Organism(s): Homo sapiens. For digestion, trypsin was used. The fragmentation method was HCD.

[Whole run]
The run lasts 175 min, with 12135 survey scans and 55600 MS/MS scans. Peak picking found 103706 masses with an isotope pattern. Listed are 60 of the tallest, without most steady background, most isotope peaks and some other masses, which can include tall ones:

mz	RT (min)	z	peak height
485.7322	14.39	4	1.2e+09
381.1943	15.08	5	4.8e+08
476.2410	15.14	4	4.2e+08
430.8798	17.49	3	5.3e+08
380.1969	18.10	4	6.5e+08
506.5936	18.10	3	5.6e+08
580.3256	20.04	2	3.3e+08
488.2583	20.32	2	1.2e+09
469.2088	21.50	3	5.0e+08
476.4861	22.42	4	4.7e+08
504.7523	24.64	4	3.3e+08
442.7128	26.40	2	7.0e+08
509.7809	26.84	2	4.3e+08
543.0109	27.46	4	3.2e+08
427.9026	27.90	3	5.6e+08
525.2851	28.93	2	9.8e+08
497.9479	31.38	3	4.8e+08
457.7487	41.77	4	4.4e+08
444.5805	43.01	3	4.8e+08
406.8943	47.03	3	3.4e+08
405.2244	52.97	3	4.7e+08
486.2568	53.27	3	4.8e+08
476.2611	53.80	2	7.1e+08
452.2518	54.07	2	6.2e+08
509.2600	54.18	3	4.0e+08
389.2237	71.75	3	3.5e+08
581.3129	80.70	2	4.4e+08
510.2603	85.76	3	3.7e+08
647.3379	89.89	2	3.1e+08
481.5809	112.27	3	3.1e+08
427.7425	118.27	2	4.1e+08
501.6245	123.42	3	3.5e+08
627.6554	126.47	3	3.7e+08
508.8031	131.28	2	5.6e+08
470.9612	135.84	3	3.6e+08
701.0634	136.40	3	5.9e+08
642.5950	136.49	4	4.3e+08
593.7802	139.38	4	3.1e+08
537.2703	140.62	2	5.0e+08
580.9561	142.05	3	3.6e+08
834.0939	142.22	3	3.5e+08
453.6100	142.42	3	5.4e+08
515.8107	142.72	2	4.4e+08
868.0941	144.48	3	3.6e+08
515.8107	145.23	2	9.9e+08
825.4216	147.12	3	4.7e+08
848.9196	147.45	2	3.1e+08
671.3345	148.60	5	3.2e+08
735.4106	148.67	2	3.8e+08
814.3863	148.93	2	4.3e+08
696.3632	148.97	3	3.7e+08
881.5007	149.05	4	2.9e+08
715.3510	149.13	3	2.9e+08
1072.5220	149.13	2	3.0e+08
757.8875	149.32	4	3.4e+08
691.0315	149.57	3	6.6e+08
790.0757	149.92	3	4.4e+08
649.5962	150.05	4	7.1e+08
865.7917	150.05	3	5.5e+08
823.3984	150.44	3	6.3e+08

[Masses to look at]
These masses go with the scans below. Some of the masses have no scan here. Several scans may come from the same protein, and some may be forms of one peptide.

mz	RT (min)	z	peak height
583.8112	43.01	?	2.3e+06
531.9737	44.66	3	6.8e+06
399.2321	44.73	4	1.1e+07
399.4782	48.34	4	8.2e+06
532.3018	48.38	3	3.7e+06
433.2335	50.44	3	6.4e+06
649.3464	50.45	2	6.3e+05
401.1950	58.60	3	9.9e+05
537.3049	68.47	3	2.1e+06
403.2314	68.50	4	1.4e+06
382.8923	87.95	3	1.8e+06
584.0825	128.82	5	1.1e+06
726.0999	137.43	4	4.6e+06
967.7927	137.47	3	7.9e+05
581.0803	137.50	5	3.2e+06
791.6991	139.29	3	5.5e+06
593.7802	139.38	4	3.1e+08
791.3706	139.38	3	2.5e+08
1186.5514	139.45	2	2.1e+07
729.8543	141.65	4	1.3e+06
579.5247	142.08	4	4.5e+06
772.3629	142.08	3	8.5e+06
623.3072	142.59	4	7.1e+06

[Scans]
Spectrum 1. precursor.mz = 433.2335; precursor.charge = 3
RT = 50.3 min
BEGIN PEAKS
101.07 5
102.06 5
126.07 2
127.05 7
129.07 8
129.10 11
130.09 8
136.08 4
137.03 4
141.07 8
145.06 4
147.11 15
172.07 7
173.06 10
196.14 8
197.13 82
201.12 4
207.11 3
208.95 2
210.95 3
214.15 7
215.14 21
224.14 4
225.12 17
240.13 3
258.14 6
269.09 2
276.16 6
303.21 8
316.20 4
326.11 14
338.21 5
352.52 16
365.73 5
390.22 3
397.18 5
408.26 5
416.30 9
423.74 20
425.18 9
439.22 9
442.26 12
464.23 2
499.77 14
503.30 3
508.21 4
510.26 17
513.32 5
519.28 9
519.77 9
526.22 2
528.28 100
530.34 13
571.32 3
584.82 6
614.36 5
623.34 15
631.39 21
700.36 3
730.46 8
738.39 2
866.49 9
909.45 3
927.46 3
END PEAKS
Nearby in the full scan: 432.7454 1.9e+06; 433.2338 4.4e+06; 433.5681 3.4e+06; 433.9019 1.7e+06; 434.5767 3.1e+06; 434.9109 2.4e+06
Peptide call: ELGDH[Oxidation]VTNLRK
ID confidence: 90%
Source protein: Ferritin heavy chain (FTH1, P02794)
Annotation:
a1 102.06
y1-H2O 129.10
y1-NH3 130.09
int(GD-CO) 145.06
y1 147.11
int(GD) 173.06
int(VT) 201.12
a2 215.14
b2-H2O 225.12
int(DH[Oxidation]) 269.09
y2 303.21
y5^2 316.20
int(GDH[Oxidation]) 326.11
y9^3 352.52
y6^2 365.73
y10^3 390.22
y3 416.30
int(GDH[Oxidation]V) 425.18
y7^2 442.26
y8^2 499.77
y4-NH3 513.32
y9-H2O^2 519.28
y9-NH3^2 519.77
y9^2 528.28
y4 530.34
y10^2 584.82
y5-NH3 614.36
y5 631.39
y6 730.46
y7-NH3 866.49

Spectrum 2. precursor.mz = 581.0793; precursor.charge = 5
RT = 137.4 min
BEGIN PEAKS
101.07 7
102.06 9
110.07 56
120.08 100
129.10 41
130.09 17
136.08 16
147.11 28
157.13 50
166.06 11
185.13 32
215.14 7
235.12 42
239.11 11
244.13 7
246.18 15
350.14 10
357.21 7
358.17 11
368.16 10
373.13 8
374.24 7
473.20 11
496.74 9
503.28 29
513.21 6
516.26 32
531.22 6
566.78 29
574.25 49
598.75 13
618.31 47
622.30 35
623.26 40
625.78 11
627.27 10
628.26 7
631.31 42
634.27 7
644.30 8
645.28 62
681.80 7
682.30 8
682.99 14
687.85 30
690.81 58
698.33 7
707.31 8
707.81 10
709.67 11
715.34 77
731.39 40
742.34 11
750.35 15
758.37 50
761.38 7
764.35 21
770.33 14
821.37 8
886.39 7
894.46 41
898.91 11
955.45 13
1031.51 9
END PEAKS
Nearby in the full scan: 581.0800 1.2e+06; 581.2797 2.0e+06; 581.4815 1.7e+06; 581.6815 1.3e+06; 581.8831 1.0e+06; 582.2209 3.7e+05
Peptide call: LATDKNDPHLC[Carbamidomethyl]DFIETHYLN[Deamidated]EQVK
ID confidence: 98%
Source protein: Ferritin heavy chain (FTH1, P02794)
Annotation:
Q immonium 101.07
E immonium 102.06
H immonium 110.07
F immonium 120.08
y1-H2O 129.10
y1-NH3 130.09
Y immonium 136.08
y1 147.11
a2 157.13
b2 185.13
int(PH) 235.12
int(TH) 239.11
int(DK) 244.13
y2 246.18
int(DPH) 350.14
y3-NH3 357.21
int(DKN) 358.17
int(ETH) 368.16
int(N[Deamidated]EQ) 373.13
y3 374.24
int(DKND) 473.20
b9^2 496.74
y4 503.28
y8^2 516.26
int(ETHY) 531.22
y9^2 566.78
y5 618.31
y10-H2O^2 622.30
int(PHLC[Carbamidomethyl]D) 623.26
y10^2 631.31
b12-H2O^2 681.80
b12-NH3^2 682.30
y16^3 682.99
y11^2 687.85
b12^2 690.81
y17^3 715.34
y6 731.39
b7 758.37
y12^2 761.38
b13^2 764.35
int(PHLC[Carbamidomethyl]DF) 770.33
y7 894.46
y14^2 898.91
y15^2 955.45
y8 1031.51

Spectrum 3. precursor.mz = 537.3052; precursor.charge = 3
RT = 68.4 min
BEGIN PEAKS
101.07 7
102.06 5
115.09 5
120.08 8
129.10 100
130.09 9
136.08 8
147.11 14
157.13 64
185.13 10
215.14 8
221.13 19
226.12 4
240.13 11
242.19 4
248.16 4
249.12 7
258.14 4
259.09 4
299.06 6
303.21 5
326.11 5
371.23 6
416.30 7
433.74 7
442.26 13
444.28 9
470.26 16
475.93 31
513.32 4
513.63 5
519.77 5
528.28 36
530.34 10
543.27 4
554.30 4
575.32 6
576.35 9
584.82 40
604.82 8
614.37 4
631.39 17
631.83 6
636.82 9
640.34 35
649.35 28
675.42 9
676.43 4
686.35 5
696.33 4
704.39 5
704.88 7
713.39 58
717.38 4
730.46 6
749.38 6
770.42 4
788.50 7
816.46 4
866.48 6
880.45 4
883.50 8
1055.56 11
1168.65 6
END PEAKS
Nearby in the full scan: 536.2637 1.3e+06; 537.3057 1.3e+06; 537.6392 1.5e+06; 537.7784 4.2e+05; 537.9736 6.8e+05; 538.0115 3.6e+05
Against scan 1, this peptide measures about 312.22 Da heavier. Recurring here: scan 1's y1, y2, y3, y4, y5, y6, y9^2 and y10^2.
Peptide call: AIKELGDH[Oxidation]VTNLRK
ID confidence: 90%
Source protein: Ferritin heavy chain (FTH1, P02794)
Annotation:
E immonium 102.06
y1-H2O 129.10
y1-NH3 130.09
y1 147.11
a2 157.13
b2 185.13
int(KE-H2O) 240.13
int(IK) 242.19
int(KE) 258.14
y2 303.21
int(GDH[Oxidation]) 326.11
int(IKE) 371.23
y3 416.30
y7-NH3^2 433.74
y12^3 475.93
y13^3 513.63
y9-NH3^2 519.77
y9^2 528.28
y4 530.34
y10^2 584.82
y5-NH3 614.37
y5 631.39
y11-H2O^2 640.34
y11^2 649.35
y12-H2O^2 704.39
y12-NH3^2 704.88
y12^2 713.39
y6 730.46
y7-NH3 866.48
b8 880.45
y7 883.50
y9 1055.56
y10 1168.65

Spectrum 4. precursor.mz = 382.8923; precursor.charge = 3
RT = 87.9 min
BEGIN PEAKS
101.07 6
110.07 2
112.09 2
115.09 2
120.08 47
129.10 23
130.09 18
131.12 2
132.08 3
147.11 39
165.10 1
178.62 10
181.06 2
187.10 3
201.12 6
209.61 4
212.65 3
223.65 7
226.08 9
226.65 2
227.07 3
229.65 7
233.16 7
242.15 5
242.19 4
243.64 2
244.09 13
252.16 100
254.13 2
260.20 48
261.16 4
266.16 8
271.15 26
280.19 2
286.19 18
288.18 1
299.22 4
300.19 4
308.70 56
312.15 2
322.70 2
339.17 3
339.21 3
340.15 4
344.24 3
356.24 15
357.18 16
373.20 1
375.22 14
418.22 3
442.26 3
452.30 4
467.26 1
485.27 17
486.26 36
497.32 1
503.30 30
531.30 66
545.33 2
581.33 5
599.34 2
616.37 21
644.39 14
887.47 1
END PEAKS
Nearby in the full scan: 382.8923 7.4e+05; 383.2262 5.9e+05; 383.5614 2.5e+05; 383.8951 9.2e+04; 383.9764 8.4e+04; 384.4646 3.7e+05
Peptide call: GGRIFLQDIK
ID confidence: 98%
Source protein: Ferritin heavy chain (FTH1, P02794)
Annotation:
Q immonium 101.07
R-NH3 immonium 112.09
F immonium 120.08
y1-H2O 129.10
y1-NH3 130.09
y1 147.11
int(IF-CO) 233.16
int(LQ) 242.15
y2-H2O 242.19
int(QD) 244.09
b3-NH3 254.13
y2 260.20
int(IF) 261.16
b5^2 266.16
b3 271.15
b6^2 322.70
int(LQD) 357.18
y3 375.22
y4-H2O 485.27
y4-NH3 486.26
b5 531.30
y9^2 545.33
y5-NH3 599.34
y5 616.37
b6 644.39
b8 887.47

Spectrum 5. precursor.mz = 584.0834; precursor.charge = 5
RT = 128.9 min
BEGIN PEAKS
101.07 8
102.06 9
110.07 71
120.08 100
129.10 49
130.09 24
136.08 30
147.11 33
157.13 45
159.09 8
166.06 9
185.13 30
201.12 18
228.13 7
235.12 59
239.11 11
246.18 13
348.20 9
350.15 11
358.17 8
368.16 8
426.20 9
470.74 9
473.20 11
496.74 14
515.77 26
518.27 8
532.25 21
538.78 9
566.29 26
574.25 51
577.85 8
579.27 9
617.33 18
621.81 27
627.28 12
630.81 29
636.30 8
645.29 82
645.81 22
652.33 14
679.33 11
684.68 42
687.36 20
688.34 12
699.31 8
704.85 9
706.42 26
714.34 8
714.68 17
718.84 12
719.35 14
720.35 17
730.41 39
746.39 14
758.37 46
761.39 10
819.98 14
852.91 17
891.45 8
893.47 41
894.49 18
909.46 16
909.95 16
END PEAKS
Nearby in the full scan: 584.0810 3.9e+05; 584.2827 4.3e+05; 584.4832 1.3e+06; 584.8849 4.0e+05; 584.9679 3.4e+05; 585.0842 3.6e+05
Peptide call: LATDKNDP[Oxidation]HLC[Carbamidomethyl]DFIETHYLNEQVK
ID confidence: 25%
Source protein: Ferritin heavy chain (FTH1, P02794), if the peptide is right
Annotation:
Q immonium 101.07
E immonium 102.06
H immonium 110.07
F immonium 120.08
y1-H2O 129.10
y1-NH3 130.09
Y immonium 136.08
y1 147.11
a2 157.13
b2 185.13
int(LN) 228.13
int(TH) 239.11
y2 246.18
int(ETH-H2O) 350.15
int(DKN) 358.17
int(ETH) 368.16
int(DKND) 473.20
y8^2 515.77
y9^2 566.29
y5 617.33
y10-H2O^2 621.81
y10^2 630.81
y11^2 687.36
y17^3 720.35
y6 730.41
b7 758.37
y7 893.47

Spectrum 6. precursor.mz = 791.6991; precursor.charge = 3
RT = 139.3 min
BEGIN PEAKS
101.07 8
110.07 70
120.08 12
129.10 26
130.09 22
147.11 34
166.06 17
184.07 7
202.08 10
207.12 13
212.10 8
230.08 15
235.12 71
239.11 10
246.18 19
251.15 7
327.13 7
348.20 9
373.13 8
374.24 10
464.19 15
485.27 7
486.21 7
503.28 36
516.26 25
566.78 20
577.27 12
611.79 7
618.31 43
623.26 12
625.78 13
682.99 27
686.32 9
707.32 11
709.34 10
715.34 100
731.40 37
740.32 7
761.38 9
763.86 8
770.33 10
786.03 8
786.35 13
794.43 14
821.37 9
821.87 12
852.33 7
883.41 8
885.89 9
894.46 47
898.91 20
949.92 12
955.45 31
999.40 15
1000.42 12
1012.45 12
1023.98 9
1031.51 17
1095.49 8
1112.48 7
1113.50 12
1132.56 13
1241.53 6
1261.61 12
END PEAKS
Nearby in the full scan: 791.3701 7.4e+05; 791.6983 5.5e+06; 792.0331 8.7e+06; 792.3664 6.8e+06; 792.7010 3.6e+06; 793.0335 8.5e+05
Compared with scan 2, this peptide measures about 528.28 Da lighter. The peaks in common include scan 2's y8, y8^2, y9^2, y12^2, y14^2, y15^2, y16^3 and y17^3. Shifted by that mass: that scan's b7 to 230.08 (b2 here).
Peptide call: NDPHLC[Carbamidomethyl]DFIETHYLN[Deamidated]EQVK
ID confidence: 99%
Source protein: Ferritin heavy chain (FTH1, P02794)
Annotation:
Q immonium 101.07
H immonium 110.07
F immonium 120.08
y1-H2O 129.10
y1-NH3 130.09
y1 147.11
a2 202.08
int(PH-CO) 207.12
b2 230.08
int(PH) 235.12
int(TH) 239.11
y2 246.18
int(HL) 251.15
b3 327.13
int(PHL) 348.20
int(N[Deamidated]EQ) 373.13
y3 374.24
b4 464.19
y4-H2O 485.27
y4 503.28
y8^2 516.26
y9^2 566.78
b5 577.27
y5 618.31
int(PHLC[Carbamidomethyl]D) 623.26
y16^3 682.99
y17^3 715.34
y6 731.40
b12^2 740.32
y12^2 761.38
int(PHLC[Carbamidomethyl]DF) 770.33
precursor-NH3^3 786.03
b7 852.33
y7 894.46
y14^2 898.91
y15^2 955.45
b8 999.40
b16^2 1000.42
y16^2 1023.98
y8 1031.51
b9 1112.48
y9 1132.56
b10 1241.53
y10 1261.61

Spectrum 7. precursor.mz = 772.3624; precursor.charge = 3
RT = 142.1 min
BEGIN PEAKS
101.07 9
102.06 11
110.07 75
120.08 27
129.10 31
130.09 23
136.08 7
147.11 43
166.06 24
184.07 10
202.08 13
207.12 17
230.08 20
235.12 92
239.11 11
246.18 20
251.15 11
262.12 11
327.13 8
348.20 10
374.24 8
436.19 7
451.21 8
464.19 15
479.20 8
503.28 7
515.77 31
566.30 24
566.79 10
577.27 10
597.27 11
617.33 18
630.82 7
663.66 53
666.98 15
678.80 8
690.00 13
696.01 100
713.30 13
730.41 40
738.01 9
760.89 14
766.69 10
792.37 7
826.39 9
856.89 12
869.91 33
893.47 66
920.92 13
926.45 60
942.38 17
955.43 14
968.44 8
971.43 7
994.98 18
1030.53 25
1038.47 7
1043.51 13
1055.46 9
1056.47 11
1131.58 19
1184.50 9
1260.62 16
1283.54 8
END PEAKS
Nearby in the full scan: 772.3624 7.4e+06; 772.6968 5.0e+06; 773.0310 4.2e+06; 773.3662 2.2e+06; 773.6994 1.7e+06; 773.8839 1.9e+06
Compared with scan 6, the neutral mass is about 58.01 Da lighter. Shared peaks include that scan's b2, b3, b4, b5, y1, y2, y3 and y4. Moved by the same mass, divided by the ion's charge: scan 6's b16^2 to 971.43, y14^2 to 869.91, y15^2 to 926.45, y16^2 to 994.98, y16^3 to 663.66.
Peptide call: NDPHLCDFIETHYLNEQVK
ID confidence: 99%
Source protein: Ferritin heavy chain (FTH1, P02794)
Annotation:
Q immonium 101.07
E immonium 102.06
H immonium 110.07
F immonium 120.08
y1-H2O 129.10
y1-NH3 130.09
Y immonium 136.08
y1 147.11
a2 202.08
int(PH-CO) 207.12
b2 230.08
int(PH) 235.12
int(TH) 239.11
y2 246.18
int(HL) 251.15
b3 327.13
int(PHL) 348.20
y3 374.24
a4 436.19
b4 464.19
int(LCDF) 479.20
y4 503.28
y8^2 515.77
b5 577.27
y5 617.33
y10^2 630.82
y16^3 663.66
y17^3 696.01
int(PHLCDF) 713.30
y6 730.41
y12^2 760.89
precursor-NH3^3 766.69
y14^2 869.91
y7 893.47
y15^2 926.45
b8 942.38
b16^2 971.43
y16^2 994.98
y8 1030.53
y17^2 1043.51
b9 1055.46
y9 1131.58
b10 1184.50
y10 1260.62

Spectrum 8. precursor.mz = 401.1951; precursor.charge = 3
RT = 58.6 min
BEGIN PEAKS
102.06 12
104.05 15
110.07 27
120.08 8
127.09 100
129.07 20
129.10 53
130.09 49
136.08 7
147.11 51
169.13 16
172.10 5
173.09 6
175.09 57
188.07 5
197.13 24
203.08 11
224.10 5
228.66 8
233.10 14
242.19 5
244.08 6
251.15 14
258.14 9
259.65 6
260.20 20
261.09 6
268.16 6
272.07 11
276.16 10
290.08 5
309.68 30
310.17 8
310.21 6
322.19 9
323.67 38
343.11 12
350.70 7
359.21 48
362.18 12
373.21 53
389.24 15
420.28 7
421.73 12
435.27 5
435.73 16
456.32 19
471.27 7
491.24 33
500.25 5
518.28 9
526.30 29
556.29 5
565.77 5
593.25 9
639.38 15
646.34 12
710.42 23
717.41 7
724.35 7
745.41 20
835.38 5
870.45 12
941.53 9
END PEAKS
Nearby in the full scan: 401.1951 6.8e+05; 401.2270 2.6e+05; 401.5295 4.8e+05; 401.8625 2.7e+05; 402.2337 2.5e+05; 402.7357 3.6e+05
Peptide call: AMEC[Carbamidomethyl]ALHLEK
ID confidence: 99%
Source protein: Ferritin heavy chain (FTH1, P02794)
Annotation:
E immonium 102.06
M immonium 104.05
H immonium 110.07
y1-H2O 129.10
y1-NH3 130.09
y1 147.11
a2 175.09
b2 203.08
y2-H2O 258.14
y2 276.16
int(ALH) 322.19
y3 389.24
int(ALHL) 435.27
y7^2 435.73
y8-H2O^2 491.24
y8^2 500.25
y4 526.30
y9^2 565.77
y5 639.38
y6 710.42
y7 870.45

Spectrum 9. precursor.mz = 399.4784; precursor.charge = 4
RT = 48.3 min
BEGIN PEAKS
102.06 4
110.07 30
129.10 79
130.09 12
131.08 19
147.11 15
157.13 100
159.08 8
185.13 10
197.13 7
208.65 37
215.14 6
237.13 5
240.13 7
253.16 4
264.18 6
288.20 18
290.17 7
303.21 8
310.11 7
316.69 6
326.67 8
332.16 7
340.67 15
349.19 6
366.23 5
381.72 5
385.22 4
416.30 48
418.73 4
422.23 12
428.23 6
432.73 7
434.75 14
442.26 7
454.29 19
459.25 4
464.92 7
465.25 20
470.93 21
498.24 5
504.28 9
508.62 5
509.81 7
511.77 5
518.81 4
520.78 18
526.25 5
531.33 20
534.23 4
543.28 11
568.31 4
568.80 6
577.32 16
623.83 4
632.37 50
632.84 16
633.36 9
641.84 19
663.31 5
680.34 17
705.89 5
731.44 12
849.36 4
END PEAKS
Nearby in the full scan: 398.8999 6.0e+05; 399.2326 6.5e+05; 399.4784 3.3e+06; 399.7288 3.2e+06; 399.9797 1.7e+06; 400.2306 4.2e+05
Compared with scan 3, the neutral mass is about 15.01 Da lighter. Recurring here: that scan's b2, y1, y2 and y3. Moved by the same mass, divided by the ion's charge: that scan's y9^2 to 520.78, y10^2 to 577.32, y11^2 to 641.84, y12^2 to 705.89, y12^3 to 470.93.
Peptide call: AIKELGDHVTN[Deamidated]LRK
ID confidence: 99%
Source protein: Ferritin heavy chain (FTH1, P02794)
Annotation:
E immonium 102.06
H immonium 110.07
y1-H2O 129.10
y1-NH3 130.09
y1 147.11
a2 157.13
b2 185.13
y3^2 208.65
int(HV) 237.13
y7^3 290.17
y2 303.21
int(GDH) 310.11
y5^2 316.69
y6^2 366.23
y10^3 385.22
y3 416.30
y11^3 428.23
b8^2 432.73
y7^2 434.75
b4 442.26
y12^3 470.93
y13^3 508.62
y9-H2O^2 511.77
y9^2 520.78
y4 531.33
y10-H2O^2 568.31
y10^2 577.32
y5 632.37
y11-H2O^2 632.84
y11^2 641.84
y12^2 705.89
y6 731.44

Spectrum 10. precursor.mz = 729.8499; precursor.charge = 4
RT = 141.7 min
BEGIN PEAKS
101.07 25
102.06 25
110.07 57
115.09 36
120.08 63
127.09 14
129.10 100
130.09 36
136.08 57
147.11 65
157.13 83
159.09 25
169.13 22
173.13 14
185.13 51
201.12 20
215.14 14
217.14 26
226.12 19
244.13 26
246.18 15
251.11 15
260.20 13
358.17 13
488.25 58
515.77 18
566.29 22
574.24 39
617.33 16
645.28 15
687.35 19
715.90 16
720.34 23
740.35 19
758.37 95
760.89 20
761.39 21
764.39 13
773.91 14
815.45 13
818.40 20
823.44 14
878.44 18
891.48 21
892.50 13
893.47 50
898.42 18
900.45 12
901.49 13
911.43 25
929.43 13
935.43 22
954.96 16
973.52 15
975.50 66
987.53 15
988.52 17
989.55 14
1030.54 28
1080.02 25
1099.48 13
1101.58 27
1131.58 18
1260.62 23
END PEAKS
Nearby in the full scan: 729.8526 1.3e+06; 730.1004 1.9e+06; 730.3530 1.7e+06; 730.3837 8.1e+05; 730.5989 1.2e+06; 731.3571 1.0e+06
Compared with scan 2, this peptide measures about 15.01 Da heavier. Recurring here: scan 2's b2, b7, y1 and y2. Shifted by that mass, divided by the ion's charge: that scan's y17^3 to 720.34.
Peptide call: LATDKNDP[Oxidation]HLC[Carbamidomethyl]DFIETHYLNEQVK
ID confidence: 70%
Source protein: Ferritin heavy chain (FTH1, P02794), if the peptide is right
Annotation:
Q immonium 101.07
E immonium 102.06
H immonium 110.07
F immonium 120.08
y1-H2O 129.10
y1-NH3 130.09
Y immonium 136.08
y1 147.11
a2 157.13
b2 185.13
int(DK) 244.13
y2 246.18
int(P[Oxidation]H) 251.11
int(DKN) 358.17
y8^2 515.77
y9^2 566.29
y5 617.33
y11^2 687.35
y17^3 720.34
b7-H2O 740.35
b7 758.37
y12^2 760.89
y12^2 M+1 761.39
y13^2 818.40
y7 893.47
y14^2 898.42
y22^3 911.43
y15^2 954.96
y8 1030.54
y17^2 1080.02
y9 1131.58
y10 1260.62

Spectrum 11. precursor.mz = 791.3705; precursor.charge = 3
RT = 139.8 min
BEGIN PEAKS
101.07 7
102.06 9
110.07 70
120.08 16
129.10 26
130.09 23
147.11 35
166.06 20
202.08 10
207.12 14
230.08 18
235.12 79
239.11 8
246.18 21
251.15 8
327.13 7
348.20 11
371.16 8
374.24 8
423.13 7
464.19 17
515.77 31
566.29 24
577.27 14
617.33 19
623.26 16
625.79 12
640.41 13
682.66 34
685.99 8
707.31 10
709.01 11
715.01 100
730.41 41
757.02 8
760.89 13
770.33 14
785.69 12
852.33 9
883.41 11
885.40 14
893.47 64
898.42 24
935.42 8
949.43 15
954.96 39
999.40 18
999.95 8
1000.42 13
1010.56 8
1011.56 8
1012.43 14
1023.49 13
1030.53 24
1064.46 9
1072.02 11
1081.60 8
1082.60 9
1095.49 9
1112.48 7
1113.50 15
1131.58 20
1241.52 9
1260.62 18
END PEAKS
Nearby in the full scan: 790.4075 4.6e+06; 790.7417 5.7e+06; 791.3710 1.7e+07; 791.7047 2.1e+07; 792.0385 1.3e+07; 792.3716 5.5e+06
Compared with scan 7, this peptide measures about 57.02 Da heavier. Shared peaks include scan 7's y5, y6, y7, y8, y8^2, y9, y10 and y12^2. Shifted by that mass, divided by the ion's charge: that scan's b8 to 999.40, b9 to 1112.48, b10 to 1241.52, y14^2 to 898.42, y15^2 to 954.96.
Peptide call: NDPHLC[Carbamidomethyl]DFIETHYLNEQVK
ID confidence: 99%
Source protein: Ferritin heavy chain (FTH1, P02794)
Annotation:
Q immonium 101.07
E immonium 102.06
H immonium 110.07
F immonium 120.08
y1-H2O 129.10
y1-NH3 130.09
y1 147.11
a2 202.08
int(PH-CO) 207.12
b2 230.08
int(PH) 235.12
int(TH) 239.11
y2 246.18
int(HL) 251.15
b3 327.13
int(PHL) 348.20
y3 374.24
int(C[Carbamidomethyl]DF) 423.13
b4 464.19
y8^2 515.77
y9^2 566.29
b5 577.27
y5 617.33
int(PHLC[Carbamidomethyl]D) 623.26
y16^3 682.66
y17^3 715.01
y6 730.41
y12^2 760.89
int(PHLC[Carbamidomethyl]DF) 770.33
precursor-NH3^3 785.69
b7 852.33
y7 893.47
y14^2 898.42
b15^2 935.42
y15^2 954.96
b8 999.40
y16^2 1023.49
y8 1030.53
y17^2 1072.02
b9 1112.48
b18^2 1113.50
y9 1131.58
b10 1241.52
y10 1260.62

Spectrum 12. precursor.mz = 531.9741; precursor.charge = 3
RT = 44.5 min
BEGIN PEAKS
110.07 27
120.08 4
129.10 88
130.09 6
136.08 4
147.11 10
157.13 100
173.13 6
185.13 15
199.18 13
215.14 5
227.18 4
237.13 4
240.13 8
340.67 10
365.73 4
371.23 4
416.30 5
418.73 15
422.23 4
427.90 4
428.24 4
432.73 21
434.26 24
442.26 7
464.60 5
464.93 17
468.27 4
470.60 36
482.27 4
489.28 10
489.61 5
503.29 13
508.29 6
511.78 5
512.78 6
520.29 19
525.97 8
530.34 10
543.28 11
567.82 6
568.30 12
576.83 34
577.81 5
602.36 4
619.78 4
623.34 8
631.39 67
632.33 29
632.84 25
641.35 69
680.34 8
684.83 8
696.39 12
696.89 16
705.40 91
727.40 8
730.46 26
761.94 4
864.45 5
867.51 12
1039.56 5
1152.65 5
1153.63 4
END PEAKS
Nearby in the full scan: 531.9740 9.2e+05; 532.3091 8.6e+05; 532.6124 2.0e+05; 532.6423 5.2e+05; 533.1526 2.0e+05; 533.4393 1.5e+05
Against scan 9, the neutral mass is about 0.98 Da lighter. The peaks in common include that scan's b2, b4, b8^2, y1 and y3. Shifted by that mass, divided by the ion's charge: that scan's y4 to 530.34, y5 to 631.39, y6 to 730.46, y6^2 to 365.73, y7^2 to 434.26.
Peptide call: AIKELGDHVTNLRK
ID confidence: 99%
Source protein: Ferritin heavy chain (FTH1, P02794)
Annotation:
H immonium 110.07
y1-H2O 129.10
y1-NH3 130.09
y1 147.11
a2 157.13
b2 185.13
int(HV) 237.13
y6^2 365.73
int(IKE) 371.23
y3 416.30
y11^3 427.90
y11^3 M+1 428.24
b8^2 432.73
y7^2 434.26
b4 442.26
y12^3 470.60
b9^2 482.27
y13^3 508.29
y9-NH3^2 511.78
y9^2 520.29
precursor-H2O^3 525.97
y4 530.34
y10-H2O^2 567.82
y10^2 576.83
y5 631.39
y11^2 641.35
y12-H2O^2 696.39
y12-NH3^2 696.89
y12^2 705.40
b7 727.40
y6 730.46
y13^2 761.94
b8 864.45
y7 867.51
y9 1039.56
y10 1152.65

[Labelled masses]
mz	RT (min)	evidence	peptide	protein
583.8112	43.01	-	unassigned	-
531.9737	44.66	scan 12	AIKELGDHVTNLRK	FTH1
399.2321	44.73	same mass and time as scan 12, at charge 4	AIKELGDHVTNLRK	FTH1
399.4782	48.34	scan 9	AIKELGDHVTN[Deamidated]LRK	FTH1
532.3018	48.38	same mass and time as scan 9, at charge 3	AIKELGDHVTN[Deamidated]LRK	FTH1
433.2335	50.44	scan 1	ELGDH[Oxidation]VTNLRK	FTH1
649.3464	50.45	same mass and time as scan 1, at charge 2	ELGDH[Oxidation]VTNLRK	FTH1
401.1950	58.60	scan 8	AMEC[Carbamidomethyl]ALHLEK	FTH1
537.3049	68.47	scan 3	AIKELGDH[Oxidation]VTNLRK	FTH1
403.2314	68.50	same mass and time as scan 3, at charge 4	AIKELGDH[Oxidation]VTNLRK	FTH1
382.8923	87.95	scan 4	GGRIFLQDIK	FTH1
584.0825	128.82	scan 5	LATDKNDP[Oxidation]HLC[Carbamidomethyl]DFIETHYLNEQVK (only a guess)	FTH1, if the peptide is right
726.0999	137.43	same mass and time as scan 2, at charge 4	LATDKNDPHLC[Carbamidomethyl]DFIETHYLN[Deamidated]EQVK	FTH1
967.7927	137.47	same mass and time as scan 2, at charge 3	LATDKNDPHLC[Carbamidomethyl]DFIETHYLN[Deamidated]EQVK	FTH1
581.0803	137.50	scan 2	LATDKNDPHLC[Carbamidomethyl]DFIETHYLN[Deamidated]EQVK	FTH1
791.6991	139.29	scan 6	NDPHLC[Carbamidomethyl]DFIETHYLN[Deamidated]EQVK	FTH1
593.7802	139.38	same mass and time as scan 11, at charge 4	NDPHLC[Carbamidomethyl]DFIETHYLNEQVK	FTH1
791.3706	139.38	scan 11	NDPHLC[Carbamidomethyl]DFIETHYLNEQVK	FTH1
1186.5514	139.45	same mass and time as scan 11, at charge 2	NDPHLC[Carbamidomethyl]DFIETHYLNEQVK	FTH1
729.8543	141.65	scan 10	LATDKNDP[Oxidation]HLC[Carbamidomethyl]DFIETHYLNEQVK (uncertain)	FTH1, if the peptide is right
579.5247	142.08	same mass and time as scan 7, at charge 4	NDPHLCDFIETHYLNEQVK	FTH1
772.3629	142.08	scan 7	NDPHLCDFIETHYLNEQVK	FTH1
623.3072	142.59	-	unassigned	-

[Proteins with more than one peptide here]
- Scans 1, 2, 3, 4, 6, 7, 8, 9, 11 and 12: 6 peptides of Ferritin heavy chain (FTH1, P02794). These scans cover residues 78-87, 100-109 and 121-158 of its 183 residues. Scans 5 and 10 may belong here too.